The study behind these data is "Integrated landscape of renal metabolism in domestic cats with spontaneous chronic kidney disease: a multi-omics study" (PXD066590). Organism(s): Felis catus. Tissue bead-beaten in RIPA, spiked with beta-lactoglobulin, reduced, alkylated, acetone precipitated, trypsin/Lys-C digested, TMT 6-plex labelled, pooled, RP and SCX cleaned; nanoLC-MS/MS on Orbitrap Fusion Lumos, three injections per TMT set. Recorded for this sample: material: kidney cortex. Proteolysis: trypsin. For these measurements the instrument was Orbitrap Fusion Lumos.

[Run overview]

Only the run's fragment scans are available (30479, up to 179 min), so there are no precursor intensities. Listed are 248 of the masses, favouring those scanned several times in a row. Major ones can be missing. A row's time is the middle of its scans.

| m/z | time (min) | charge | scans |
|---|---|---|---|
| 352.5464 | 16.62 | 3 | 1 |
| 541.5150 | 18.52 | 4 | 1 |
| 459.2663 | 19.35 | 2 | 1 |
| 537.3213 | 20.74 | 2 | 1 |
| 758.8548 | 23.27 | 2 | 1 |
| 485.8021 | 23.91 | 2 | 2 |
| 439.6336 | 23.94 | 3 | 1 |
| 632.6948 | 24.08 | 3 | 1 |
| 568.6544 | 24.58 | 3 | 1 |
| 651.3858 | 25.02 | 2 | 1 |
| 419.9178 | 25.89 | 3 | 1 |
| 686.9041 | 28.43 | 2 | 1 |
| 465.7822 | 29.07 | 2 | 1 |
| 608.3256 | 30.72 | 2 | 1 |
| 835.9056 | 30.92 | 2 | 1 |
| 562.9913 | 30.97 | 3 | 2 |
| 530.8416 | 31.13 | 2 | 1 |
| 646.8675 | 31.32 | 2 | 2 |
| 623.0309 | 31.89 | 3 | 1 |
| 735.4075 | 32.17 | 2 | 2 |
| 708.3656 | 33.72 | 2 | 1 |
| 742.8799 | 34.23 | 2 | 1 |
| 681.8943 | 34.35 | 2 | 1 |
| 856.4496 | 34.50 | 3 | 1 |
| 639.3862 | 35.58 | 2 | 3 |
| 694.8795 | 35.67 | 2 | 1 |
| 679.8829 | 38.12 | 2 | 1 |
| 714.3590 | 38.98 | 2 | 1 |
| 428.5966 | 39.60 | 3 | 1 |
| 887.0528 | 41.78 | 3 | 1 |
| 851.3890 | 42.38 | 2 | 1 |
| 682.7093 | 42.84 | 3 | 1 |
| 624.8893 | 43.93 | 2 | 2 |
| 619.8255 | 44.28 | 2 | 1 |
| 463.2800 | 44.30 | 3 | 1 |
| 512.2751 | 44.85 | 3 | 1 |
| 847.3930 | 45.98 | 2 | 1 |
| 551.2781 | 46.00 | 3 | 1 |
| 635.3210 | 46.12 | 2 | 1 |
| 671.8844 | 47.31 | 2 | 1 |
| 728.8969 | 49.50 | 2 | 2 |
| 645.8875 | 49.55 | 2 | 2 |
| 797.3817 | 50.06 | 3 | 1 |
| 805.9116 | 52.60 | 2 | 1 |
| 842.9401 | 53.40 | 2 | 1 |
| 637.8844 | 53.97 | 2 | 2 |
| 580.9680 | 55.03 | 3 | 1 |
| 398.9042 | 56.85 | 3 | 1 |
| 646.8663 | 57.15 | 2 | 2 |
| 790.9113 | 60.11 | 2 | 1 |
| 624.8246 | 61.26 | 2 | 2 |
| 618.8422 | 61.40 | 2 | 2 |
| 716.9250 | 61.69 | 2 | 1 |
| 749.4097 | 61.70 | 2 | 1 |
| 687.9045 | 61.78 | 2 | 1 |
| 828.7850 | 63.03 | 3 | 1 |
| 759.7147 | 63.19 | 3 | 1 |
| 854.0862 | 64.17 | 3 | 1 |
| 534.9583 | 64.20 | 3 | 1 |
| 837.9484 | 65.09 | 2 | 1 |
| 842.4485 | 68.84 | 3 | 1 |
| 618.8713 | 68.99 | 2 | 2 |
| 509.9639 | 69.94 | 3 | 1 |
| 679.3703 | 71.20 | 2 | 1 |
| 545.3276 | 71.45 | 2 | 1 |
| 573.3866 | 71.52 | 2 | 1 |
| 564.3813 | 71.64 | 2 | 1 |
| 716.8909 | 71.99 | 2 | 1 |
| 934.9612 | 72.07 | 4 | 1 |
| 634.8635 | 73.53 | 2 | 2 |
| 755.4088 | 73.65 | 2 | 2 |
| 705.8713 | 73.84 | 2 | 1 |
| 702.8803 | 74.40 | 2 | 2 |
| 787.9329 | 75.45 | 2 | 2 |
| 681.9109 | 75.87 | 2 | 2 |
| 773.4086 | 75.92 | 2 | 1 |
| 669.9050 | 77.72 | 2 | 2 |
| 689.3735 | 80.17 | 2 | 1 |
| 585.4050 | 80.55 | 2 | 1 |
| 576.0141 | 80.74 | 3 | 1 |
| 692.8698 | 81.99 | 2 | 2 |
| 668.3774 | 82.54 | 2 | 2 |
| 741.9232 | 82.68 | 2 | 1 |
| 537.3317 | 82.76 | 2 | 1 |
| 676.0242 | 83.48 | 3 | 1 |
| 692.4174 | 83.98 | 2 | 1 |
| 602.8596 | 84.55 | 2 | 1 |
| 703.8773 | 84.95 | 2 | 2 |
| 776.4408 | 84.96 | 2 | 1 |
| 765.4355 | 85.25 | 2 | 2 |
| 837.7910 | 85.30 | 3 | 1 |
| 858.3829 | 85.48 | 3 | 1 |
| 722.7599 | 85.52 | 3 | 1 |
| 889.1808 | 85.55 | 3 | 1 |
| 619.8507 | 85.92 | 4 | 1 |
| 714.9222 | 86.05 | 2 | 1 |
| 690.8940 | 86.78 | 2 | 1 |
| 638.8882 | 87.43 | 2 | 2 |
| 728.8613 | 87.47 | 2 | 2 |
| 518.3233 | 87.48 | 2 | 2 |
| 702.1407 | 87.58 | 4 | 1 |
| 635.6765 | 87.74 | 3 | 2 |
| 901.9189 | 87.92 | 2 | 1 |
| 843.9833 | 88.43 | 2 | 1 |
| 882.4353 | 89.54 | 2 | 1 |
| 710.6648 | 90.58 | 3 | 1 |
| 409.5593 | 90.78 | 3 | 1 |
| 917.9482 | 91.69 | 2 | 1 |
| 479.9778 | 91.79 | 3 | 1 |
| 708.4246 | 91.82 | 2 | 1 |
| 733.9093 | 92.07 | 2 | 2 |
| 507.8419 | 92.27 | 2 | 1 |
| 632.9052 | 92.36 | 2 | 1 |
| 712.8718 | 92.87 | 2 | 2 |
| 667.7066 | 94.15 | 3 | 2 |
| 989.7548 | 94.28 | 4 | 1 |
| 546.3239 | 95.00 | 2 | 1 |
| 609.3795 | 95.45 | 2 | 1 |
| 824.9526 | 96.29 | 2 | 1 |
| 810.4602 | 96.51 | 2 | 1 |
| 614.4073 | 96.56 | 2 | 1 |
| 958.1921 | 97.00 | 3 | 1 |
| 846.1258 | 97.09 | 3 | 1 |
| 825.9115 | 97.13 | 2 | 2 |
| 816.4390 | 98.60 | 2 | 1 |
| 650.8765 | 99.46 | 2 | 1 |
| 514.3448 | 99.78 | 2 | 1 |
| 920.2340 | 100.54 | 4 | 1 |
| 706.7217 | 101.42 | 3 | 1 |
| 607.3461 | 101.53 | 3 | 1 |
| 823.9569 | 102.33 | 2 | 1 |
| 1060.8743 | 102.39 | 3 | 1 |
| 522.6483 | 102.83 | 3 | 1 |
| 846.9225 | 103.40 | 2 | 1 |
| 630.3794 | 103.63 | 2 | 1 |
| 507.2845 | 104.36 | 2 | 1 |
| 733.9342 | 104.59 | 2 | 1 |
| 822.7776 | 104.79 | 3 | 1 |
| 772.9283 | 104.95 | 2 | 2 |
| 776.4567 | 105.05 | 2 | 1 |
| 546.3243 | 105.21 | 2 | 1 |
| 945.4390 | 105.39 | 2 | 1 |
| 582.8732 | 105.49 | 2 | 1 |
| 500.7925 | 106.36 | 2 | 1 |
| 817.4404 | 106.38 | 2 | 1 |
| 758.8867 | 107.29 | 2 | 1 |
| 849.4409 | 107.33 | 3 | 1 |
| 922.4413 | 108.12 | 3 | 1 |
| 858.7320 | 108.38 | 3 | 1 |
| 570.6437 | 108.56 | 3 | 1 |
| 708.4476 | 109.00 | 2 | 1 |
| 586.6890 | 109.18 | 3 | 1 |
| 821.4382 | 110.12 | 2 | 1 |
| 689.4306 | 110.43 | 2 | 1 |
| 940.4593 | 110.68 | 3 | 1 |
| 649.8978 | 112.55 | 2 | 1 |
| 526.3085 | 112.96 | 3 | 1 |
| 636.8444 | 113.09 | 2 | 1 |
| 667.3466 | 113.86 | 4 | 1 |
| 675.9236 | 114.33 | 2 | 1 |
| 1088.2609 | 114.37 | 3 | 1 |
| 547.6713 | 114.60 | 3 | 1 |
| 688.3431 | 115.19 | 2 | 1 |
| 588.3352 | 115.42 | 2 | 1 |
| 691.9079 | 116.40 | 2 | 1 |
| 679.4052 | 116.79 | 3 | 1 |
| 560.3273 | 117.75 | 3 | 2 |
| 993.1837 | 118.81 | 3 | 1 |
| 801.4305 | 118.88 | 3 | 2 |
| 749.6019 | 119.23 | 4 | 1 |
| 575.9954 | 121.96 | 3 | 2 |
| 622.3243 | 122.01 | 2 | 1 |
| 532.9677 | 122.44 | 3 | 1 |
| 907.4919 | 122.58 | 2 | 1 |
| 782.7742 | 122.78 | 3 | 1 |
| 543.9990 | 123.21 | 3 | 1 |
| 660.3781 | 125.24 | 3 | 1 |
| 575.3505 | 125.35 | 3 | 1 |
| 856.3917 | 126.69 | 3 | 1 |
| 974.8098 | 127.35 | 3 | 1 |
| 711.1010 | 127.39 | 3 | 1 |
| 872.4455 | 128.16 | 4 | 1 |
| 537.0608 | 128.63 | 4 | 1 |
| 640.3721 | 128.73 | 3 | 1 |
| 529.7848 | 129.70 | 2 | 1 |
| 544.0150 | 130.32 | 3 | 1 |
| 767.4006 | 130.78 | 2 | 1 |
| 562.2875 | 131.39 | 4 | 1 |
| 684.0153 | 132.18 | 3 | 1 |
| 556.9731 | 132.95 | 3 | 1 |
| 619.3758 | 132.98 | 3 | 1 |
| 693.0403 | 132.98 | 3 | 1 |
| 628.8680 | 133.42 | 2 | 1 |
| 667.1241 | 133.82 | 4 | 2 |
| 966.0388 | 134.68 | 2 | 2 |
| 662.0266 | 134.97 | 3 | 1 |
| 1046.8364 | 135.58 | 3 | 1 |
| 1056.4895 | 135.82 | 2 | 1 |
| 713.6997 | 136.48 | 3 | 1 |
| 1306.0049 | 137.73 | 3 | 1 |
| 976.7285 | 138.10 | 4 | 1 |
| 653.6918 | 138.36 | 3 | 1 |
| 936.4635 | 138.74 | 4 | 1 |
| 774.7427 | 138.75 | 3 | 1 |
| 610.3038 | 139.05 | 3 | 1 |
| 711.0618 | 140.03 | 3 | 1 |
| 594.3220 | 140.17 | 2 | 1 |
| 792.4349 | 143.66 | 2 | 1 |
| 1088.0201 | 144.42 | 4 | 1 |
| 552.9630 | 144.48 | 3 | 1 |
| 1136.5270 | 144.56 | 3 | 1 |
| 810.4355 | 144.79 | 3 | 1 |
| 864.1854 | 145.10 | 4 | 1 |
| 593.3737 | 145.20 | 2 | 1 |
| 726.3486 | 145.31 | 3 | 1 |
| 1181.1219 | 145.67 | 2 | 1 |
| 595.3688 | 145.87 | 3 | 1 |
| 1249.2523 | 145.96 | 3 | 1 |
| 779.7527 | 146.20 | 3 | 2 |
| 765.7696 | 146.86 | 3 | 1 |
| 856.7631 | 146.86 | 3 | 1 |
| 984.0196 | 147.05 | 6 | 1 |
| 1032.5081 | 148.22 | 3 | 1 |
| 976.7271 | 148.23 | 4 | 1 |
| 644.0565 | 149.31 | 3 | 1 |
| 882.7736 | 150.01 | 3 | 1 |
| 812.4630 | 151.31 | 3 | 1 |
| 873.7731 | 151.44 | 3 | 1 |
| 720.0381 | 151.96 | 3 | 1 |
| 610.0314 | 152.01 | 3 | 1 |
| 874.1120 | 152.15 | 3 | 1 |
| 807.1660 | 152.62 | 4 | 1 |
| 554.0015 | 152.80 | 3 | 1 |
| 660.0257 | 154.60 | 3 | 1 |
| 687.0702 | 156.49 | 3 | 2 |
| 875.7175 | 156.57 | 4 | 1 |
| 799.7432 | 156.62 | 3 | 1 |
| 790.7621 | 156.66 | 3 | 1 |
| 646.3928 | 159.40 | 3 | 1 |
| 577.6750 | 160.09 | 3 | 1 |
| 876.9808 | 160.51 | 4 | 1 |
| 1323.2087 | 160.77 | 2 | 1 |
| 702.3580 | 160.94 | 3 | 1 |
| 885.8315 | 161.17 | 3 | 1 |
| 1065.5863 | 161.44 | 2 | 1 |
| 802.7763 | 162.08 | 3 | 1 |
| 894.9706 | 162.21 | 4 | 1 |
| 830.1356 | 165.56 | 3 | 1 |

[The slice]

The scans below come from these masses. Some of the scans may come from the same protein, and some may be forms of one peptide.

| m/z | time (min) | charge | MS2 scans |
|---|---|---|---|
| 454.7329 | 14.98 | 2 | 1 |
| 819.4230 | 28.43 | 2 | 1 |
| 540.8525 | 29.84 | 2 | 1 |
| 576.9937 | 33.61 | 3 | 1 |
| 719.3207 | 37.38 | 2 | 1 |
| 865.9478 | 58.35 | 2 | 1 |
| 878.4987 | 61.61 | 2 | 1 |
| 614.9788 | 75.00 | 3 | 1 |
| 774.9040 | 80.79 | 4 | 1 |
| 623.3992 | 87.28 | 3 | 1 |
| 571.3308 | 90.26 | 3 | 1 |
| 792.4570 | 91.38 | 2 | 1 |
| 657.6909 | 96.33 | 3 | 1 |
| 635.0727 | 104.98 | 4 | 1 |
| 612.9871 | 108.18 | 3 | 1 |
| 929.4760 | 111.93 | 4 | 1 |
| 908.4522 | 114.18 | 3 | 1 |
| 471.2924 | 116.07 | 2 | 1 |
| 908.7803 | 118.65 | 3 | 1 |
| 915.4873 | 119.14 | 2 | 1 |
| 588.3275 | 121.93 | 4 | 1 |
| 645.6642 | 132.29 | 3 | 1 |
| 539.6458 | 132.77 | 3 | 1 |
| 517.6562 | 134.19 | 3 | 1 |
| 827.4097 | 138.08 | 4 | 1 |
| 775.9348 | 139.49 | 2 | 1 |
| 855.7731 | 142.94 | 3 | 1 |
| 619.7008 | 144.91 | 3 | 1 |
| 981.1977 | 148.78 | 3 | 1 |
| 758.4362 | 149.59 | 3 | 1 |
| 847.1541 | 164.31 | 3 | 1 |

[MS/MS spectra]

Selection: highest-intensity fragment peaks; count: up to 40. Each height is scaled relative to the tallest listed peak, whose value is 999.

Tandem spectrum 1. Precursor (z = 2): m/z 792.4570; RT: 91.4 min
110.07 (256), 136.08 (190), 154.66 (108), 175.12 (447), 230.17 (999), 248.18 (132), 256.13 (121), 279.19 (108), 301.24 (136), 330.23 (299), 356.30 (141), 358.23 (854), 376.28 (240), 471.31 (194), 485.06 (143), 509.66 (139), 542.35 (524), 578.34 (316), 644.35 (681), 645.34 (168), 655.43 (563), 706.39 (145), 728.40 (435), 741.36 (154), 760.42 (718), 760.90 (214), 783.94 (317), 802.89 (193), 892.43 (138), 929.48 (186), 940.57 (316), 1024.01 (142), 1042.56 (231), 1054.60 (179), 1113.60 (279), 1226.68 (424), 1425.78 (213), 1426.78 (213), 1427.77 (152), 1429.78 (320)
Top candidate: [+229.1629]-QLAIIGDNINQR
Chance of being right: 99%
From: BCL2 antagonist/killer 1 (BAK1, A0ABI7ZYD8)
Identified fragments: 175.12 y1; 230.17 intact tag; 330.23 a1; 358.23 b1; 471.31 b2; 542.35 b3; 644.35 y5; 655.43 b4; 741.36 y6-H2O; 783.94 p-NH3(2+); 929.48 y8; 940.57 b7; 1042.56 y9; 1054.60 b8; 1113.60 y10; 1226.68 y11

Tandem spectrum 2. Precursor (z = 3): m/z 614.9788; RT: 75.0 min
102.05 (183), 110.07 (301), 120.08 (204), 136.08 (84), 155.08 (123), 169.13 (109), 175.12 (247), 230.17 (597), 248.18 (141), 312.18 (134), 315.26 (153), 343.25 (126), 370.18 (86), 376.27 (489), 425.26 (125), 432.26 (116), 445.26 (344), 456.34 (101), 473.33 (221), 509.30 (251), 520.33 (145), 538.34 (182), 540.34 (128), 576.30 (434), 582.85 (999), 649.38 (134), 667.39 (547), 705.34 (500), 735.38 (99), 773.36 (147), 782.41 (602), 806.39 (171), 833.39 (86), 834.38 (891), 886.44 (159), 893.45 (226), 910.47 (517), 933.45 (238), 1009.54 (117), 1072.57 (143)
Top candidate: [+229.1629]-SQMEEVQDELIHR
Chance of being right: 99%
From: SH3 domain-containing protein (EPS8, A0ABI7Z1D7)
Identified fragments: 102.05 E immonium; 110.07 H immonium; 175.12 y1; 230.17 intact tag; 312.18 y2; 425.26 y3; 445.26 b2; 538.34 y4; 576.30 b3; 649.38 y5-H2O; 667.39 y5; 705.34 b4; 782.41 y6; 806.39 a5; 834.38 b5; 893.45 y7-NH3; 910.47 y7; 933.45 b6; 1009.54 y8

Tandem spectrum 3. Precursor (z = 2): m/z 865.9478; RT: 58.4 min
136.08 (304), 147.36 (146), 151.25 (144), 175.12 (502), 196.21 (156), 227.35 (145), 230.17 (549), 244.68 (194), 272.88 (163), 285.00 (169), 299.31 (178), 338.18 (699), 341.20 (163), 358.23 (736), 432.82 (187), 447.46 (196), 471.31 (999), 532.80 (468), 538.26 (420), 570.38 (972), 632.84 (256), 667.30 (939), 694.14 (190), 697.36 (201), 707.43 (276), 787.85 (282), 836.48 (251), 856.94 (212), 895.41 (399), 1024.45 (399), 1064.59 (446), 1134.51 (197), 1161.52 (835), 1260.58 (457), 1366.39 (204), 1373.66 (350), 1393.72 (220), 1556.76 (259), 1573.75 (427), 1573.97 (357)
Top candidate: [+229.1629]-QLVHELDEAEYR
Chance of being right: 99%
From: Proteasome activator complex subunit 1 (PSME1, A0ABI7ZZE2)
Identified fragments: 136.08 Y immonium; 175.12 y1; 230.17 intact tag; 338.18 y2; 358.23 b1; 471.31 b2; 532.80 b7(2+); 538.26 y4; 570.38 b3; 632.84 b9(2+); 667.30 y5; 697.36 b10(2+); 707.43 b4; 836.48 b5; 856.94 p-H2O(2+); 895.41 y7; 1024.45 y8; 1064.59 b7; 1161.52 y9; 1260.58 y10; 1373.66 y11; 1393.72 b10; 1556.76 b11

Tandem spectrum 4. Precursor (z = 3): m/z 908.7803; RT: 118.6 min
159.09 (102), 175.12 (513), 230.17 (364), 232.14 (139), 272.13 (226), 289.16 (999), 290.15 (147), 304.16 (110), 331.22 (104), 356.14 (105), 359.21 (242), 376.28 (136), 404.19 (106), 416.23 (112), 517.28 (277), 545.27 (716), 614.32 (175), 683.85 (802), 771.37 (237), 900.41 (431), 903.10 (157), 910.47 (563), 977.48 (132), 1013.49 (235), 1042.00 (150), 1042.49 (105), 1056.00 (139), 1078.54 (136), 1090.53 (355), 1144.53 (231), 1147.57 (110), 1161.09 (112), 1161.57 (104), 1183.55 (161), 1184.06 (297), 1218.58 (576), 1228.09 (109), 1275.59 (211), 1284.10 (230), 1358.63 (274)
Top candidate: [+229.1629]-EGEPEELMVDNWRPAQPLN[+0.9840]NR
Chance of being right: 98%
From: Carbonic anhydrase (CA2, A0ABI7XXV4)
Identified fragments: 159.09 W immonium; 175.12 y1; 230.17 intact tag; 272.13 y2-NH3; 289.16 y2; 331.22 a1; 356.14 int EPE; 359.21 b1; 404.19 y3; 416.23 b2; 545.27 b3; 614.32 y5; 683.85 y11(2+); 771.37 b5; 900.41 b6; 903.10 p-NH3(3+); 910.47 y8; 977.48 y16(2+); 1013.49 b7; 1042.00 y17(2+); 1056.00 b16(2+); 1090.53 y18(2+); 1144.53 b8; 1183.55 y20(2+); 1184.06 y20(2+) 13C; 1218.58 b19(2+); 1275.59 b20(2+); 1358.63 b10

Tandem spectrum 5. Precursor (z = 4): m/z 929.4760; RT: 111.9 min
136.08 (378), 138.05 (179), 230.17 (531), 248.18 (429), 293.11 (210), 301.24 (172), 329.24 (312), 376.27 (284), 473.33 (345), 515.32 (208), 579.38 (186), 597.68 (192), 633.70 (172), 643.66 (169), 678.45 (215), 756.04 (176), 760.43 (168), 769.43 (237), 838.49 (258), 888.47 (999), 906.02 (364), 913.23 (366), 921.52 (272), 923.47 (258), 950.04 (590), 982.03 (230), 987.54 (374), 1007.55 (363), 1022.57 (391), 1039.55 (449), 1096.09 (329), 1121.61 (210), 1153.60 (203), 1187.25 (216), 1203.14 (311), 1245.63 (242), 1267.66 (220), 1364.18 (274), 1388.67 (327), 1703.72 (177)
Top candidate: not identified

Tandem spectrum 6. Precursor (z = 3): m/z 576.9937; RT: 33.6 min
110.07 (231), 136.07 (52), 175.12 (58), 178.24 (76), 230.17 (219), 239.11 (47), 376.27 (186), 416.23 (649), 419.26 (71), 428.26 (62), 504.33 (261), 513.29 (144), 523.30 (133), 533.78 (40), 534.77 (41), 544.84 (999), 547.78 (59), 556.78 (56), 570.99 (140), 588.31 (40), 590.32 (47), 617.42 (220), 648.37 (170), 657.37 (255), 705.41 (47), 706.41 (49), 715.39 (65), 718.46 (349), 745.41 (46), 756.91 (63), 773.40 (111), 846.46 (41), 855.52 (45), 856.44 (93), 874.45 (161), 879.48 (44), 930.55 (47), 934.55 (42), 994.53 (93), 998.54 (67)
Top candidate: [+229.1629]-ADPPYTHTIQK[+229.1629]
Chance of being right: 99%
From: SH3 domain-containing protein (EPS8, A0ABI7Z1D7)
Identified fragments: 110.07 H immonium; 136.07 Y immonium; 230.17 intact tag; 239.11 int TH; 376.27 y1; 416.23 b2; 419.26 y5-H2O(2+); 428.26 y5(2+); 504.33 y2; 513.29 b3; 547.78 b8-H2O(2+); 556.78 b8(2+); 570.99 p-H2O(3+); 617.42 y3; 648.37 y9-H2O(2+); 657.37 y9(2+); 718.46 y4; 745.41 a5; 773.40 b5; 846.46 a6; 855.52 y5; 856.44 b6-H2O; 874.45 b6

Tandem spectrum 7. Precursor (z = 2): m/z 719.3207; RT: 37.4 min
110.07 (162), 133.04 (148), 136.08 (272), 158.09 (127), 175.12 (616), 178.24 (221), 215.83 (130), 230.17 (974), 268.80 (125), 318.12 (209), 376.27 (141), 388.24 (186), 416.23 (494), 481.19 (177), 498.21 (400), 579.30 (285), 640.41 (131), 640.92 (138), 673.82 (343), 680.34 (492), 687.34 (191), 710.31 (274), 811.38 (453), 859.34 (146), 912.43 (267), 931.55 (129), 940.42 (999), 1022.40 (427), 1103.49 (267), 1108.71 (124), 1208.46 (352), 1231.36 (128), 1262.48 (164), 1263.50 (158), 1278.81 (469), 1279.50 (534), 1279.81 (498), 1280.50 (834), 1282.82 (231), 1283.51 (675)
Top candidate: [+229.1629]-GEYTMEYC[+57.0215]R
Chance of being right: 99%
From: Elongation factor G, mitochondrial (GFM1, A0ABI7WXX5)
Identified fragments: 133.04 C(cam) immonium; 136.08 Y immonium; 158.09 y1-NH3; 175.12 y1; 230.17 intact tag; 318.12 y2-NH3; 388.24 a2; 416.23 b2; 481.19 y3-NH3; 498.21 y3; 579.30 b3; 680.34 b4; 710.31 p-H2O(2+); 811.38 b5; 859.34 y6; 912.43 a6; 940.42 b6; 1022.40 y7; 1103.49 b7

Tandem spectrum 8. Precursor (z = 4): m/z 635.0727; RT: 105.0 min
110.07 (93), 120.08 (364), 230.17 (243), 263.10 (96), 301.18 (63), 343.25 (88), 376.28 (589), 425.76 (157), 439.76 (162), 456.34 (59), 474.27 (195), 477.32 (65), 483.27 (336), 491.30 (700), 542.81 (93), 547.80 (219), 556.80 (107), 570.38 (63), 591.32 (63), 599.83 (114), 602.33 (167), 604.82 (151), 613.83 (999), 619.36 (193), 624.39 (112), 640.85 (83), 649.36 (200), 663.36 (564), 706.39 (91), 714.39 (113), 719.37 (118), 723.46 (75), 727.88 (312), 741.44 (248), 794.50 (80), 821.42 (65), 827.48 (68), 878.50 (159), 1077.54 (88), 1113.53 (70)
Top candidate: [+229.1629]-IINNGHSFNVEFDDSQDK[+229.1629]
Chance of being right: 99%
From: Carbonic anhydrase (CA2, A0ABI7XXV4)
Identified fragments: 110.07 H immonium; 120.08 F immonium; 230.17 intact tag; 263.10 int FD; 301.18 y3-H2O(2+); 343.25 b1; 376.28 y1; 439.76 b6(2+); 456.34 b2; 474.27 b7-H2O(2+); 483.27 b7(2+); 491.30 y2; 547.80 b8-H2O(2+); 556.80 b8(2+); 570.38 b3; 602.33 y3-NH3; 604.82 b9-H2O(2+); 613.83 b9(2+); 619.36 y3; 663.36 b10(2+); 706.39 y4; 719.37 b11-NH3(2+); 727.88 b11(2+); 741.44 b5; 821.42 y5; 878.50 b6

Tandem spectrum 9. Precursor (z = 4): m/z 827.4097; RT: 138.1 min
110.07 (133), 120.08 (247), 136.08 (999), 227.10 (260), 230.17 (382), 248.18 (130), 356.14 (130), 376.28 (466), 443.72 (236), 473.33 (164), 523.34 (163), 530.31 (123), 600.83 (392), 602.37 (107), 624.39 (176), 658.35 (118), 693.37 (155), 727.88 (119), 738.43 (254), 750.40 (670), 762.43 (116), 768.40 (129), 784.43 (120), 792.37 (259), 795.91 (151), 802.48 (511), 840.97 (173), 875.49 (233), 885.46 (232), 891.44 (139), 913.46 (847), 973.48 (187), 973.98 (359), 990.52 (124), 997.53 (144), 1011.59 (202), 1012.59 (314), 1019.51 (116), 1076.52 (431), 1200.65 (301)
Top candidate: [+229.1629]-QATYGYYLGNPEEFQDPLDHNTFK[+229.1629] as its M+1 isotope
Chance of being right: 98%
From: EF-hand domain-containing protein (RCN1, A0ABI7XJI8)
Identified fragments: 110.07 H immonium; 120.08 F immonium; 136.08 Y immonium; 227.10 int PE; 230.17 intact tag; 356.14 int PEE; 376.28 y1; 523.34 y2; 530.31 b3; 600.83 y8(2+); 624.39 y3; 658.35 y9(2+); 693.37 b4; 738.43 y4; 750.40 b5; 795.91 y11(2+); 875.49 y5; 885.46 a6; 913.46 b6; 973.48 y14(2+); 973.98 y14(2+) 13C; 990.52 y6; 1076.52 b7; 1200.65 y8

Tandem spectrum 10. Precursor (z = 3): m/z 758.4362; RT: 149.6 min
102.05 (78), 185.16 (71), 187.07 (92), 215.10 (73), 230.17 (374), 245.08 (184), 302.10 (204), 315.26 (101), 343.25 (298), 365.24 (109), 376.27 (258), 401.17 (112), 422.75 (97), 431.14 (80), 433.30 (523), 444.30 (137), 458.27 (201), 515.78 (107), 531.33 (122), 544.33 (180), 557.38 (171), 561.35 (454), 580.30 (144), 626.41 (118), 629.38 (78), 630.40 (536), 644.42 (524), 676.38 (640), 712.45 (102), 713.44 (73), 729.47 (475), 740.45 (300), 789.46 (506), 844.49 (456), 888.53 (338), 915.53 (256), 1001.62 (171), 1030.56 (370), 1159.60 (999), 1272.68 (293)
Top candidate: [+229.1629]-LSTVVDADEIIVLDQGK[+229.1629]
Chance of being right: 98%
From: Iron-sulfur clusters transporter ABCB7, mitochondrial (ABCB7, A0ABI7VSJ8)
Identified fragments: 102.05 E immonium; 187.07 int DA; 215.10 int VD; 230.17 intact tag; 245.08 int DE; 302.10 int DAD; 315.26 a1; 343.25 b1; 376.27 y1; 401.17 int VDAD; 431.14 int DADE; 433.30 y2; 531.33 b3; 544.33 y3-NH3; 561.35 y3; 630.40 b4; 676.38 y4; 729.47 b5; 789.46 y5; 844.49 b6; 888.53 y6; 915.53 b7; 1001.62 y7; 1030.56 b8; 1159.60 b9; 1272.68 b10

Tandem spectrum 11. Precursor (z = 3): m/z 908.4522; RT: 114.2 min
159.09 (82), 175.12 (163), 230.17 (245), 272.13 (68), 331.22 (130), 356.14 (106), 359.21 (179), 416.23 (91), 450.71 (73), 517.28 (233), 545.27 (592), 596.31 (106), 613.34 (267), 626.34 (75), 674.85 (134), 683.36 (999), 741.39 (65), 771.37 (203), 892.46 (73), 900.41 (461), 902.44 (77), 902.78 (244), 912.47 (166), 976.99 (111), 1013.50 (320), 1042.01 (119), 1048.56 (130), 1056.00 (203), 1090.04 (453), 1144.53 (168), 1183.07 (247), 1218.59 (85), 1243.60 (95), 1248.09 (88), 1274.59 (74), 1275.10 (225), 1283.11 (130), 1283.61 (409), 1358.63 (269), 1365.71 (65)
Relative to scan 4, this peptide measures about 0.98 Da lighter. Shared peaks include scan 4's b3, b5, b6, b7, b8, b10, b16(2+) and y1. Moved by the same mass, divided by the ion's charge: that scan's y5 to 613.34, y11(2+) to 683.36, y16(2+) to 976.99, y18(2+) to 1090.04, y20(2+) to 1183.07.
Top candidate: [+229.1629]-EGEPEELMVDNWRPAQPLNNR
Chance of being right: 99%
From: Carbonic anhydrase (CA2, A0ABI7XXV4)
Identified fragments: 159.09 W immonium; 175.12 y1; 230.17 intact tag; 272.13 y2-NH3; 331.22 a1; 356.14 int EPE; 359.21 b1; 416.23 b2; 517.28 a3; 545.27 b3; 596.31 y5-NH3; 613.34 y5; 626.34 y10(2+); 674.85 y11-NH3(2+); 683.36 y11(2+); 741.39 y6; 771.37 b5; 892.46 y8-NH3; 900.41 b6; 902.44 p-H2O(3+); 902.78 p-NH3(3+); 912.47 y15(2+); 976.99 y16(2+); 1013.50 b7; 1048.56 y9-NH3; 1056.00 b16(2+); 1090.04 y18(2+); 1144.53 b8; 1183.07 y20(2+); 1243.60 b9; 1358.63 b10; 1365.71 y11

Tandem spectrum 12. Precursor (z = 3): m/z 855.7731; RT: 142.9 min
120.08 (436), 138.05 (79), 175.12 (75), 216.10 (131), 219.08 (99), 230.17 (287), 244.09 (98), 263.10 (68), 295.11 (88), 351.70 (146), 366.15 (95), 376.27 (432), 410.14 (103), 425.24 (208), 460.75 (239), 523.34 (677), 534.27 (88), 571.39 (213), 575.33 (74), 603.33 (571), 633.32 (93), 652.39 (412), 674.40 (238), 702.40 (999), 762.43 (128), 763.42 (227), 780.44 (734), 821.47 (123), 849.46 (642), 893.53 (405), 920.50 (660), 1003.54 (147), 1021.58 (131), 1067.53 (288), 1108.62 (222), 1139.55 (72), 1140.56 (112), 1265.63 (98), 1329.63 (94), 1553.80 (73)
Top candidate: [+229.1629]-ATSNVFAM[+15.9949]FDQSQIQEFK[+229.1629]
Chance of being right: 99%
From: EF-hand domain-containing protein (COX11, A0ABI7WII9)
Identified fragments: 120.08 F immonium; 216.10 int QS; 219.08 int AM[+15.9949]; 230.17 intact tag; 244.09 int DQ; 263.10 int FD; 295.11 int M[+15.9949]F; 366.15 int FAM[+15.9949]; 376.27 y1; 410.14 int M[+15.9949]FD; 523.34 y2; 575.33 a4; 603.33 b4; 652.39 y3; 674.40 a5; 702.40 b5; 762.43 y4-H2O; 763.42 y4-NH3; 780.44 y4; 821.47 a6; 849.46 b6; 893.53 y5; 920.50 b7; 1003.54 b8-CH4SO; 1021.58 y6; 1067.53 b8; 1108.62 y7; 1265.63 b10-CH4SO; 1329.63 b10

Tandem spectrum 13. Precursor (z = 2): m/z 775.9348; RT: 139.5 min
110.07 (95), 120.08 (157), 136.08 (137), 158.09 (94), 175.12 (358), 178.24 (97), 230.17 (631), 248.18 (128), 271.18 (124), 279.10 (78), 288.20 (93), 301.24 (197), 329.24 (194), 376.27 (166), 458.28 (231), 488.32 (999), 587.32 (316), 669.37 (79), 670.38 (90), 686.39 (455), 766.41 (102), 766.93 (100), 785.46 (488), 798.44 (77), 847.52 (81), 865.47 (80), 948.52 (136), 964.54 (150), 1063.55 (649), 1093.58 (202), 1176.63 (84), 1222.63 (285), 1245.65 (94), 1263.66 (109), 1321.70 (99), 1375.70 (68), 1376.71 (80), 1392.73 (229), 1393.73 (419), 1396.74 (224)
Top candidate: [+229.1629]-VEEVVYDLSIR
Chance of being right: 99%
From: Translin (TSN, A0ABI7WKY0)
Identified fragments: 136.08 Y immonium; 158.09 y1-NH3; 175.12 y1; 230.17 intact tag; 271.18 y2-NH3; 279.10 int YD; 288.20 y2; 301.24 a1; 329.24 b1; 458.28 b2; 488.32 y4; 587.32 b3; 686.39 b4; 766.41 y6; 766.93 p-H2O(2+); 785.46 b5; 865.47 y7; 948.52 b6; 964.54 y8; 1063.55 b7; 1093.58 y9; 1176.63 b8; 1222.63 y10; 1245.65 b9-H2O; 1263.66 b9

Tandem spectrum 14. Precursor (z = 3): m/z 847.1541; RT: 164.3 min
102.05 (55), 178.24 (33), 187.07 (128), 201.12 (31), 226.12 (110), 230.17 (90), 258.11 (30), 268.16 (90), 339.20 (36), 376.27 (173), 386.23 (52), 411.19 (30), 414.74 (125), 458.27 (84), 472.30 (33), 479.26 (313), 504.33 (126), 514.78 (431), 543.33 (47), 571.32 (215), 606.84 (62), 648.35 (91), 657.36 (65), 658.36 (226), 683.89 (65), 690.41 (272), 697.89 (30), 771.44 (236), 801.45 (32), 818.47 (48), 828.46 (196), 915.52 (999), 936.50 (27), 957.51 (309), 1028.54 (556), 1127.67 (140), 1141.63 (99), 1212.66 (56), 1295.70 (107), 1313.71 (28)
Top candidate: [+229.1629]-EIADLGEALATVVIPQWQK[+229.1629]
Chance of being right: 99%
From: Alanine--tRNA ligase (AARS1, A0ABI7WAV0)
Identified fragments: 102.05 E immonium; 187.07 int AD; 201.12 int TV; 226.12 int PQ; 230.17 intact tag; 258.11 int GEA; 339.20 int IPQ; 376.27 y1; 458.27 y5(2+); 472.30 b2; 504.33 y2; 543.33 b3; 658.36 b4; 690.41 y3; 771.44 b5; 801.45 y4-NH3; 818.47 y4; 828.46 b6; 915.52 y5; 957.51 b7; 1028.54 b8; 1127.67 y7; 1141.63 b9; 1212.66 b10; 1295.70 b11-H2O; 1313.71 b11

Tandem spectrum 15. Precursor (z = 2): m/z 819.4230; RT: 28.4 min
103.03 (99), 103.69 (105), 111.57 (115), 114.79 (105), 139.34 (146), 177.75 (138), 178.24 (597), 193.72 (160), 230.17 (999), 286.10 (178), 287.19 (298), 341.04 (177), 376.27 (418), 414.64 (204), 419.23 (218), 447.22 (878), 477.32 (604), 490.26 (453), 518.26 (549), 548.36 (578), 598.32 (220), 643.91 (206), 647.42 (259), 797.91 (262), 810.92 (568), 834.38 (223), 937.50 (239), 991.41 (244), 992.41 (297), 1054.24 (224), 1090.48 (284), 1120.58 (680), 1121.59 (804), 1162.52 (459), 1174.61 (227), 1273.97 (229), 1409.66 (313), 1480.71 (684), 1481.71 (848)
Top candidate: [+229.1629]-GC[+57.0215]APSC[+57.0215]EVATK[+229.1629]
Chance of being right: 99%
From: UPAR/Ly6 domain-containing protein (LOC102899673, A0ABI7VXQ9)
Identified fragments: 230.17 intact tag; 287.19 b1; 376.27 y1; 419.23 a2; 447.22 b2; 477.32 y2; 490.26 a3; 518.26 b3; 548.36 y3; 647.42 y4; 991.41 b7; 992.41 b7 13C; 1090.48 b8; 1120.58 y8; 1121.59 y8 13C

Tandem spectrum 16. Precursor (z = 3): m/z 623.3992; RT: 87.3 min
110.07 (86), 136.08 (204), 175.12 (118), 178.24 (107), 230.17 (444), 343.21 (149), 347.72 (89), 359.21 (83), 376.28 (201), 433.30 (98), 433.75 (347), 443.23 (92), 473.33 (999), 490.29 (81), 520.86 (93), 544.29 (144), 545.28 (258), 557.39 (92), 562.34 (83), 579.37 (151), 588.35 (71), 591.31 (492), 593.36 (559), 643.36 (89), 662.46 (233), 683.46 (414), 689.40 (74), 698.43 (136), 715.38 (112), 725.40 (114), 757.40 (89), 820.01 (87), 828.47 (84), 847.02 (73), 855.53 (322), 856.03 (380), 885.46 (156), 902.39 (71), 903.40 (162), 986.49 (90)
Top candidate: [+229.1629]-EADGILK[+229.1629]PLPK[+229.1629]
Chance of being right: 99%
From: Alanine--tRNA ligase (AARS1, A0ABI7WAV0)
Identified fragments: 230.17 intact tag; 359.21 b1; 376.28 y1; 473.33 y2; 520.86 y5(2+); 545.28 b3; 593.36 b7(2+); 662.46 y8(2+); 683.46 y4; 698.43 b9(2+); 715.38 b5; 828.47 b6

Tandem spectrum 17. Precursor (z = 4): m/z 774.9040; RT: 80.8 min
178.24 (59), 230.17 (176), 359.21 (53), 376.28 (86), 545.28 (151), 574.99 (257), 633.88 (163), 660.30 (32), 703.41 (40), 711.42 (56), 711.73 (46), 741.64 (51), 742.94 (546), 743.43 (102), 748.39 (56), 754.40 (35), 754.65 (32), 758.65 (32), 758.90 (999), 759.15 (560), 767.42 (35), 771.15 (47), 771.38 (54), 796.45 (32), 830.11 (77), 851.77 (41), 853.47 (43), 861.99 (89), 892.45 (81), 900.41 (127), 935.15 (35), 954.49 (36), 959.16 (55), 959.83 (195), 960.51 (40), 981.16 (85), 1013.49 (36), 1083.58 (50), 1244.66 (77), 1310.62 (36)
Against scan 11, the neutral mass is about 373.25 Da heavier. Recurring here: scan 11's b1, b3, b6 and b7.
Top candidate: [+229.1629]-EGEPEELM[+15.9949]VDNWRPAQPLNNRK[+229.1629]
Chance of being right: 90%
From: Carbonic anhydrase (CA2, A0ABI7XXV4)
Identified fragments: 230.17 intact tag; 359.21 b1; 376.28 y1; 545.28 b3; 574.99 y12(3+); 633.88 y9(2+); 703.41 y10-NH3(2+); 743.43 y4-NH3; 758.90 p-CH4SO(4+); 759.15 p-CH4SO(4+) 13C; 796.45 y11-NH3(2+); 853.47 y12-NH3(2+); 861.99 y12(2+); 900.41 b6; 1013.49 b7; 1310.62 b10-CH4SO

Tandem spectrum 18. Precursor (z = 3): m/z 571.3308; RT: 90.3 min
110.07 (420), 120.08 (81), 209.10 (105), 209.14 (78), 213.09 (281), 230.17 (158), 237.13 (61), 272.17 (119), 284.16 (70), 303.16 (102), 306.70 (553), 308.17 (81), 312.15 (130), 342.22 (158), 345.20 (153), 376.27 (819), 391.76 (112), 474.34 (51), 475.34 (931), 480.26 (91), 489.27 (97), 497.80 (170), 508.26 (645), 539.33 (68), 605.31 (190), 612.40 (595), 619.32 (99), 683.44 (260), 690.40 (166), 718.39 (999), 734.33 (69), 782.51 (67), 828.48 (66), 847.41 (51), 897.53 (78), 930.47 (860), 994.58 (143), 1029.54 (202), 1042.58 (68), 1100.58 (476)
Top candidate: [+229.1629]-DYPLPDVAHVK[+229.1629]
Chance of being right: 99%
From: Cytochrome c oxidase subunit 4 (COX4I1, A0ABI7WGZ5)
Identified fragments: 110.07 H immonium; 209.10 int AH; 209.14 int HV-CO; 213.09 int PD; 230.17 intact tag; 237.13 int HV; 306.70 y3(2+); 308.17 int VAH; 312.15 int PDV; 342.22 y4(2+); 345.20 b1; 376.27 y1; 391.76 y5(2+); 475.34 y2; 480.26 a2; 497.80 y7(2+); 508.26 b2; 605.31 b3; 612.40 y3; 619.32 b9(2+); 683.44 y4; 690.40 a4; 718.39 b4; 782.51 y5; 897.53 y6; 930.47 b6; 994.58 y7; 1029.54 b7; 1100.58 b8

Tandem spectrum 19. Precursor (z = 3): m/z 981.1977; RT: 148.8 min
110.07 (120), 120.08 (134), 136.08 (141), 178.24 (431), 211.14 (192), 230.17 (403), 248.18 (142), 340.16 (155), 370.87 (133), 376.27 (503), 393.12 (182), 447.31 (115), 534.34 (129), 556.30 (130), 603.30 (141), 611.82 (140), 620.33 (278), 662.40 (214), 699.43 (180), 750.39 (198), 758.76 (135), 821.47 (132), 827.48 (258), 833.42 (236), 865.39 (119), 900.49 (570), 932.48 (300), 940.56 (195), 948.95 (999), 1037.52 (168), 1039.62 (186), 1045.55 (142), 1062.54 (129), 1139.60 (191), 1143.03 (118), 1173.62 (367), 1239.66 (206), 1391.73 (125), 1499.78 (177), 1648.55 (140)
Top candidate: [+229.1629]-QLIDSNPNQPLVILEMEN[+0.9840]GASAK[+229.1629] as its M+1 isotope
Chance of being right: 90%
From: Alanine--tRNA ligase (AARS1, A0ABI7WAV0)
Identified fragments: 230.17 intact tag; 340.16 int PNQ; 376.27 y1; 447.31 y2; 534.34 y3; 662.40 y5; 699.43 b4; 900.49 b6; 1037.52 y8; 1239.66 b9

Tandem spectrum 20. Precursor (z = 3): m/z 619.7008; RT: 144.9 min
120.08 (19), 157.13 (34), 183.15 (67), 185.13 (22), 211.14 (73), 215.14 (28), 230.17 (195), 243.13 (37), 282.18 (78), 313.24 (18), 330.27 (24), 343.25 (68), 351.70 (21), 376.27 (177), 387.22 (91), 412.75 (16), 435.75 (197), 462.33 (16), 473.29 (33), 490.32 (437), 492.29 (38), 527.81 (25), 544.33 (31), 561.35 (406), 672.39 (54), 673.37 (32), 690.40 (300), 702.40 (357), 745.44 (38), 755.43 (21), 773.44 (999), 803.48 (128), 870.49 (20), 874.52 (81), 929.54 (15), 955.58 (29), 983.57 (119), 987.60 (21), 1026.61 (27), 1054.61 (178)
Top candidate: [+229.1629]-LFPDAPLALEANK[+229.1629]
Chance of being right: 99%
From: Interleukin enhancer binding factor 3 (ILF3, A0ABI7Y6I6)
Identified fragments: 120.08 F immonium; 157.13 int LA-CO; 183.15 int PL-CO; 185.13 int LA; 211.14 int PL; 215.14 int LE-CO; 230.17 intact tag; 243.13 int LE; 282.18 int APL; 343.25 b1; 376.27 y1; 462.33 a2; 473.29 y2-NH3; 490.32 b2; 544.33 y3-NH3; 561.35 y3; 672.39 y4-H2O; 673.37 y4-NH3; 690.40 y4; 702.40 b4; 745.44 a5; 755.43 b5-H2O; 773.44 b5; 803.48 y5; 870.49 b6; 874.52 y6; 955.58 a7; 983.57 b7; 987.60 y7; 1026.61 a8; 1054.61 b8

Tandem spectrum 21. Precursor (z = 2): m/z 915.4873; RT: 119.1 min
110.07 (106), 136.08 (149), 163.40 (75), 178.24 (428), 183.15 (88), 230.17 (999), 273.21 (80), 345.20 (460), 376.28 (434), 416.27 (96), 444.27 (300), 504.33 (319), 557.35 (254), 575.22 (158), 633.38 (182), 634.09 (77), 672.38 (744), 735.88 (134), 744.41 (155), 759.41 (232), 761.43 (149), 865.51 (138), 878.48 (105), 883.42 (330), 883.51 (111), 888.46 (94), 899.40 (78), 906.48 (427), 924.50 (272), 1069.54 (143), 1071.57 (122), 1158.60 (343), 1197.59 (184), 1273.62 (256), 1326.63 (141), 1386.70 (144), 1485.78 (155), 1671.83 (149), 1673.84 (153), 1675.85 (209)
Top candidate: [+229.1629]-DVIDSFYQEQK[+229.1629]
Chance of being right: 99%
From: Long-chain-fatty-acid--CoA ligase ACSBG1 (ACSBG1, A0ABI7Z3X1)
Identified fragments: 136.08 Y immonium; 230.17 intact tag; 345.20 b1; 376.28 y1; 416.27 a2; 444.27 b2; 504.33 y2; 557.35 b3; 633.38 y3; 672.38 b4; 744.41 y4-NH3; 759.41 b5; 761.43 y4; 878.48 a6; 888.46 b6-H2O; 906.48 b6; 924.50 y5; 1069.54 b7; 1071.57 y6; 1158.60 y7; 1197.59 b8; 1273.62 y8; 1326.63 b9; 1386.70 y9; 1485.78 y10

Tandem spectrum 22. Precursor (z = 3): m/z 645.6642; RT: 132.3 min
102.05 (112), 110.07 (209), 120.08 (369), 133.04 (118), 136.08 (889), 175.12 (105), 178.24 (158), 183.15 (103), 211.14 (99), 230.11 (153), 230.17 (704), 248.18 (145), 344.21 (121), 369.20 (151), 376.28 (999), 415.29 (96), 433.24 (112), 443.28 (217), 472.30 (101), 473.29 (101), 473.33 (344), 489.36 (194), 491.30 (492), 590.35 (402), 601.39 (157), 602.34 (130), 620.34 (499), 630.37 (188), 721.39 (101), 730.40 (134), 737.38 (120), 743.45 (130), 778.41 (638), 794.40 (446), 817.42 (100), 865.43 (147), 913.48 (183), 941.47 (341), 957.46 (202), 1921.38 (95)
Top candidate: [+229.1629]-NVFM[+15.9949]GYLNMEDK[+229.1629]
Chance of being right: 99%
From: Long-chain-fatty-acid--CoA ligase ACSBG1 (ACSBG1, A0ABI7Z3X1)
Identified fragments: 102.05 E immonium; 120.08 F immonium; 136.08 Y immonium; 230.17 intact tag; 344.21 b1; 376.28 y1; 415.29 a2; 443.28 b2; 473.29 y2-H2O; 491.30 y2; 590.35 b3; 602.34 y3-H2O; 620.34 y3; 737.38 b4; 794.40 b5; 865.43 y5; 957.46 b6

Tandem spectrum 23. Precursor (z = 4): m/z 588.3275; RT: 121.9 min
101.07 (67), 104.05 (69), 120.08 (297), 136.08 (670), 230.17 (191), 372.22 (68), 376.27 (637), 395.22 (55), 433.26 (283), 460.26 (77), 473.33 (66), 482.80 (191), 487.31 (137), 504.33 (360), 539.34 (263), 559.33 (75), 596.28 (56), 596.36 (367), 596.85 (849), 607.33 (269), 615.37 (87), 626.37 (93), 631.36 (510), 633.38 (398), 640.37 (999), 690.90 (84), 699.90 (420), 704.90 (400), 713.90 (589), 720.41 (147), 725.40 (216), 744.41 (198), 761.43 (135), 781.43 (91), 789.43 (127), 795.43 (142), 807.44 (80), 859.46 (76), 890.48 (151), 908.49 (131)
Compared with scan 21, the neutral mass is about 520.32 Da heavier. Recurring here: scan 21's y1, y2, y3 and y4.
Top candidate: [+229.1629]-YK[+229.1629]DVIDSFYQEQK[+229.1629]
Chance of being right: 99%
From: Long-chain-fatty-acid--CoA ligase ACSBG1 (ACSBG1, A0ABI7Z3X1)
Identified fragments: 101.07 Q immonium; 120.08 F immonium; 136.08 Y immonium; 230.17 intact tag; 372.22 y4-H2O(2+); 376.27 y1; 433.26 b3(2+); 482.80 b4(2+); 487.31 y2-NH3; 504.33 y2; 539.34 b5(2+); 596.85 b6(2+); 615.37 y3-H2O; 631.36 b7-H2O(2+); 633.38 y3; 640.37 b7(2+); 704.90 b8-H2O(2+); 713.90 b8(2+); 744.41 y4-NH3; 761.43 y4; 795.43 b9(2+); 859.46 b10(2+)

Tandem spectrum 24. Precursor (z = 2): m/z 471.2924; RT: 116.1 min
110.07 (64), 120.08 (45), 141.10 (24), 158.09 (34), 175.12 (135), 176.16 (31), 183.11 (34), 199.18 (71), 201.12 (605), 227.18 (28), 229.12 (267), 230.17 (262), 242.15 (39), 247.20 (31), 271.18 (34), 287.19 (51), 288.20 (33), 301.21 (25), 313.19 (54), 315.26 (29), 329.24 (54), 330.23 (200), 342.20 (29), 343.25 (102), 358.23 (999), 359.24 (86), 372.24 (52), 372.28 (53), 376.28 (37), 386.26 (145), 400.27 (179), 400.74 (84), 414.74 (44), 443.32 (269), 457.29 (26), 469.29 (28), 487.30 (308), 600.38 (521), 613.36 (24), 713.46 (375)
Top candidate: not identified

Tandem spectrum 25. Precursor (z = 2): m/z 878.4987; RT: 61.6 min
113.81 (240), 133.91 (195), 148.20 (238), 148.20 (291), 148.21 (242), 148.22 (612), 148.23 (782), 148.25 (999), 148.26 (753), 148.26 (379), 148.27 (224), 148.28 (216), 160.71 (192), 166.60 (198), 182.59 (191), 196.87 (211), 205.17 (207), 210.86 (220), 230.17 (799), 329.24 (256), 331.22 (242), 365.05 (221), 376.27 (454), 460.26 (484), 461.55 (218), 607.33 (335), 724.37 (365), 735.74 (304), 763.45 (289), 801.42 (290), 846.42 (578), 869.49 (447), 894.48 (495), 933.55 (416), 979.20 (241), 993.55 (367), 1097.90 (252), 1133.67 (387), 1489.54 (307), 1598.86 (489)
Top candidate: [+229.1629]-TEYTVAVQTASK[+229.1629]
Chance of being right: 99%
From: Fibronectin type-III domain-containing protein (PHYHIPL, A0ABI7XZC2)
Identified fragments: 230.17 intact tag; 331.22 b1; 376.27 y1; 460.26 b2; 724.37 b4; 763.45 y5; 869.49 p-H2O(2+); 894.48 b6; 933.55 y7; 993.55 b7; 1133.67 y9

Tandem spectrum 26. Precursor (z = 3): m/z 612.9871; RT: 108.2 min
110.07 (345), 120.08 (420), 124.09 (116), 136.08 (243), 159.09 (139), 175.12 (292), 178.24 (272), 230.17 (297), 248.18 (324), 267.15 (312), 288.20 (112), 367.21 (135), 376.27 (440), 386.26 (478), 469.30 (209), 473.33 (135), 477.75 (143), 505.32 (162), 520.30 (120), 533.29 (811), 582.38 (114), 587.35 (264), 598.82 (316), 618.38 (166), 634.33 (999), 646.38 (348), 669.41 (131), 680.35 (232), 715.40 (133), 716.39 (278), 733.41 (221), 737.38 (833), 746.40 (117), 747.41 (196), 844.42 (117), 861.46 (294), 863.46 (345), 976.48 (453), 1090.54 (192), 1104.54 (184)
Top candidate: [+229.1629]-GVM[+15.9949]LSQDNITWTAR
Chance of being right: 99%
From: Long-chain-fatty-acid--CoA ligase ACSBG1 (ACSBG1, A0ABI7Z3X1)
Identified fragments: 159.09 W immonium; 175.12 y1; 230.17 intact tag; 386.26 b2; 469.30 b3-CH4SO; 533.29 b3; 582.38 b4-CH4SO; 618.38 a4; 634.33 y5; 646.38 b4; 669.41 b5-CH4SO; 715.40 b5-H2O; 733.41 b5; 747.41 y6; 844.42 y7-NH3; 861.46 b6; 976.48 b7; 1090.54 b8; 1104.54 y9

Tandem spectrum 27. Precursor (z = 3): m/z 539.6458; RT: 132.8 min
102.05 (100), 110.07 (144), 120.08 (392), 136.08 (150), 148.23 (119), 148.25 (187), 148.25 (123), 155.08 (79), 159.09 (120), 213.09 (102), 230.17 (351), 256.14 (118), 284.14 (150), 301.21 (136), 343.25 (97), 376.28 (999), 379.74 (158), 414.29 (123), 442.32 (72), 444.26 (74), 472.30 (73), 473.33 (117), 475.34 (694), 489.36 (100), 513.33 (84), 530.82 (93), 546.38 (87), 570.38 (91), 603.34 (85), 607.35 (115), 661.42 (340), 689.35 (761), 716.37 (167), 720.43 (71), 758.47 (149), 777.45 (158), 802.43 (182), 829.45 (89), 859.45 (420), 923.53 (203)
Top candidate: [+229.1629]-ALC[+57.0215]DLGPWVK[+229.1629]
Chance of being right: 99%
From: vitamin-K-epoxide reductase (warfarin-sensitive) (C1QL3, A0ABI7XTF8)
Identified fragments: 155.08 int GP; 159.09 W immonium; 230.17 intact tag; 256.14 int PW-CO; 284.14 int PW; 301.21 b1; 376.28 y1; 379.74 y4(2+); 414.29 b2; 475.34 y2; 661.42 y3; 689.35 b4; 758.47 y4; 802.43 b5; 859.45 b6

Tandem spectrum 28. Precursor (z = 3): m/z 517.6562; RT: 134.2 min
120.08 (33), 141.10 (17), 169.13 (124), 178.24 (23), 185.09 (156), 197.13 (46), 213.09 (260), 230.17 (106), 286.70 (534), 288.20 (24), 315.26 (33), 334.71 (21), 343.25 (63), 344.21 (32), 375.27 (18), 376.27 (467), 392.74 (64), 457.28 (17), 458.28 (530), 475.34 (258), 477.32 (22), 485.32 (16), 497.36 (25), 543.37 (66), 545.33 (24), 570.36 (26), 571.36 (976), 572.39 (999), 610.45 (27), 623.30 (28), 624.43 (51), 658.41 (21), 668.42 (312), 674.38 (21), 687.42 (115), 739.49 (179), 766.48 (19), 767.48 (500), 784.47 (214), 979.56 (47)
Top candidate: [+229.1629]-LDIPVPDPVK[+229.1629]
Chance of being right: 99%
From: Proteasome activator complex subunit 1 (PSME1, A0ABI7ZZE2)
Identified fragments: 169.13 int PV-CO; 185.09 int PD-CO; 197.13 int PV; 213.09 int PD; 230.17 intact tag; 286.70 y3(2+); 315.26 a1; 343.25 b1; 344.21 y4(2+); 376.27 y1; 392.74 y5(2+); 458.28 b2; 475.34 y2; 543.37 a3; 571.36 b3; 572.39 y3; 668.42 b4; 687.42 y4; 739.49 a5; 767.48 b5; 784.47 y5; 979.56 b7

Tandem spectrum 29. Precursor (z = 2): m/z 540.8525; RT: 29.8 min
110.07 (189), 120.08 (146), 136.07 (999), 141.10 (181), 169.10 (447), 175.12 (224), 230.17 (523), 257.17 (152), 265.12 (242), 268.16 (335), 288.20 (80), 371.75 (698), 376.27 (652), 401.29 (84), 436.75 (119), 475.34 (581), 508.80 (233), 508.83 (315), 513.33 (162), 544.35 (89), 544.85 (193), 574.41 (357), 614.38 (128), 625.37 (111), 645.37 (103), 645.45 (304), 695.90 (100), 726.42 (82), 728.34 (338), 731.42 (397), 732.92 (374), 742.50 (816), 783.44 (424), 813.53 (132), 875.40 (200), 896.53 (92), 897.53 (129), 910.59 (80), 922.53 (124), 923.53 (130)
Top candidate: VAPAPAVVK[+229.1629]
Chance of being right: 99%
From: 60S ribosomal protein L7a (RPL7A, A0ABI7VU21)
Identified fragments: 230.17 intact tag; 268.16 b3; 371.75 y5(2+); 376.27 y1; 475.34 y2; 574.41 y3; 645.45 y4; 742.50 y5; 813.53 y6; 910.59 y7

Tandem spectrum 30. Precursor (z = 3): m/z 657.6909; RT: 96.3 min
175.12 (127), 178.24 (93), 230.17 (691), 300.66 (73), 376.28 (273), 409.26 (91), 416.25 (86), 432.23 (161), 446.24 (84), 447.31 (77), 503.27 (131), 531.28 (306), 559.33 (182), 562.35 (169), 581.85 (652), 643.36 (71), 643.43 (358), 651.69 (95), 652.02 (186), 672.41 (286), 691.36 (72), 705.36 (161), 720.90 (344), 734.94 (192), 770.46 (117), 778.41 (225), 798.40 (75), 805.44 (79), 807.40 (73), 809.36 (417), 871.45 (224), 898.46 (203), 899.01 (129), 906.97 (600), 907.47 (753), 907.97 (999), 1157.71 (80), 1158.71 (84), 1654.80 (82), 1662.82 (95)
Top candidate: [+229.1629]-WDYDK[+229.1629]NEWK[+229.1629]
Chance of being right: 99%
From: Cytochrome c oxidase subunit 4 (COX4I1, A0ABI7WGZ5)
Identified fragments: 230.17 intact tag; 376.28 y1; 416.25 b1; 531.28 b2; 562.35 y2; 581.85 y5(2+); 652.02 p-NH3(3+); 705.36 b7(2+); 720.90 y7(2+); 778.41 y8(2+); 798.40 b8(2+); 805.44 y4; 809.36 b4

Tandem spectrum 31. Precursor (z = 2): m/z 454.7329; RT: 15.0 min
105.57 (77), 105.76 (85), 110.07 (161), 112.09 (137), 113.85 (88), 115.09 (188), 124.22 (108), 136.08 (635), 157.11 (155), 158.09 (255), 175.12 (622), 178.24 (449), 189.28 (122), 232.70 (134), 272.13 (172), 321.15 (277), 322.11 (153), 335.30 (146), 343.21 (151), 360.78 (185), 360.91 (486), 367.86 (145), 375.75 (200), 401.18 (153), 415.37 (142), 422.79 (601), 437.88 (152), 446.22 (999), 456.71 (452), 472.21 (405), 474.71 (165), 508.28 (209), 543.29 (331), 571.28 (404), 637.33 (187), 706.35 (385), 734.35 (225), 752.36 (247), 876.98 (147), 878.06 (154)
Top candidate: RDEAVYR
Chance of being right: 99%
From: Long-chain-fatty-acid--CoA ligase ACSBG1 (ACSBG1, A0ABI7Z3X1)
Identified fragments: 112.09 R-NH3 immonium; 136.08 Y immonium; 157.11 y1-H2O; 158.09 y1-NH3; 175.12 y1; 272.13 b2; 321.15 y2-NH3; 401.18 b3; 446.22 p-NH3(2+); 472.21 b4; 508.28 y4; 543.29 a5; 571.28 b5; 637.33 y5; 706.35 a6; 734.35 b6; 752.36 y6

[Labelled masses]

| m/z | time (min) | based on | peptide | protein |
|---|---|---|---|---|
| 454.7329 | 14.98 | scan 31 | RDEAVYR | ACSBG1 |
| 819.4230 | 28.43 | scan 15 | [+229.1629]-GC[+57.0215]APSC[+57.0215]EVATK[+229.1629] | UPAR/Ly6 domain-containing protein (A0ABI7VXQ9) |
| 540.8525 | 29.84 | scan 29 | VAPAPAVVK[+229.1629] | RPL7A |
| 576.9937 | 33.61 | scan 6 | [+229.1629]-ADPPYTHTIQK[+229.1629] | EPS8 |
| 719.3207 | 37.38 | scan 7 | [+229.1629]-GEYTMEYC[+57.0215]R | GFM1 |
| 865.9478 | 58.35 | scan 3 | [+229.1629]-QLVHELDEAEYR | PSME1 |
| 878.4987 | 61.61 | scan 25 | [+229.1629]-TEYTVAVQTASK[+229.1629] | PHYHIPL |
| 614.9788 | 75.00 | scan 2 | [+229.1629]-SQMEEVQDELIHR | EPS8 |
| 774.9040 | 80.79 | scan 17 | [+229.1629]-EGEPEELM[+15.9949]VDNWRPAQPLNNRK[+229.1629] | CA2 |
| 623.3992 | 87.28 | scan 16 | [+229.1629]-EADGILK[+229.1629]PLPK[+229.1629] | AARS1 |
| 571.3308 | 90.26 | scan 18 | [+229.1629]-DYPLPDVAHVK[+229.1629] | COX4I1 |
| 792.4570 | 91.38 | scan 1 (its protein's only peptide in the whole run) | [+229.1629]-QLAIIGDNINQR | BAK1 (rests on one peptide) |
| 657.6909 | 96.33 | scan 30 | [+229.1629]-WDYDK[+229.1629]NEWK[+229.1629] | COX4I1 |
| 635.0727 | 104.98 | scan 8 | [+229.1629]-IINNGHSFNVEFDDSQDK[+229.1629] | CA2 |
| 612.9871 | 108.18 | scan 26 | [+229.1629]-GVM[+15.9949]LSQDNITWTAR | ACSBG1 |
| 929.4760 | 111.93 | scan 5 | no label | - |
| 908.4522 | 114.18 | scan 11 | [+229.1629]-EGEPEELMVDNWRPAQPLNNR | CA2 |
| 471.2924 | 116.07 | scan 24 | no label | - |
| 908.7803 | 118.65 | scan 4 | [+229.1629]-EGEPEELMVDNWRPAQPLN[+0.9840]NR | CA2 |
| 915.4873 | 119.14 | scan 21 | [+229.1629]-DVIDSFYQEQK[+229.1629] | ACSBG1 |
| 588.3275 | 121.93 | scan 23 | [+229.1629]-YK[+229.1629]DVIDSFYQEQK[+229.1629] | ACSBG1 |
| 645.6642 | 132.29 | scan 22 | [+229.1629]-NVFM[+15.9949]GYLNMEDK[+229.1629] | ACSBG1 |
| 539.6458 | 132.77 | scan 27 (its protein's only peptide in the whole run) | [+229.1629]-ALC[+57.0215]DLGPWVK[+229.1629] | C1QL3 (rests on one peptide) |
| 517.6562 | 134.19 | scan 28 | [+229.1629]-LDIPVPDPVK[+229.1629] | PSME1 |
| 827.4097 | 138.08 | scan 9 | [+229.1629]-QATYGYYLGNPEEFQDPLDHNTFK[+229.1629] as its M+1 isotope | RCN1 |
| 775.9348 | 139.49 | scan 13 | [+229.1629]-VEEVVYDLSIR | TSN |
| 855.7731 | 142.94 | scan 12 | [+229.1629]-ATSNVFAM[+15.9949]FDQSQIQEFK[+229.1629] | COX11 |
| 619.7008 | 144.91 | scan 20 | [+229.1629]-LFPDAPLALEANK[+229.1629] | ILF3 |
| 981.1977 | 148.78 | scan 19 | [+229.1629]-QLIDSNPNQPLVILEMEN[+0.9840]GASAK[+229.1629] as its M+1 isotope | AARS1 |
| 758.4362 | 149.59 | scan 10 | [+229.1629]-LSTVVDADEIIVLDQGK[+229.1629] | ABCB7 |
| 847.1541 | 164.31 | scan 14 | [+229.1629]-EIADLGEALATVVIPQWQK[+229.1629] | AARS1 |

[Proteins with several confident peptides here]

- Scans 2 and 6: 2 peptides of SH3 domain-containing protein (EPS8, A0ABI7Z1D7). These scans cover residues 698-708 and 785-797 of its 922 residues.
- Scans 3 and 28: 2 peptides of Proteasome activator complex subunit 1 (PSME1, A0ABI7ZZE2). These scans cover residues 61-70 and 199-210 of its 249 residues.
- Scans 4, 8, 11 and 17: 3 peptides of Carbonic anhydrase (CA2, A0ABI7XXV4). These scans cover residues 59-76 and 233-254 of its 260 residues.
- Scans 14, 16 and 19: 3 peptides of Alanine--tRNA ligase (AARS1, A0ABI7WAV0). These scans cover residues 225-235, 803-821 and 856-878 of its 977 residues.
- Scans 18 and 30: 2 peptides of Cytochrome c oxidase subunit 4 (COX4I1, A0ABI7WGZ5). These scans cover residues 52-62 and 169-177 of its 178 residues.
- Scans 21, 22, 23, 26 and 31: 5 peptides of Long-chain-fatty-acid--CoA ligase ACSBG1 (ACSBG1, A0ABI7Z3X1). These scans cover residues 359-372, 592-603, 721-727 and 779-791 of its 792 residues.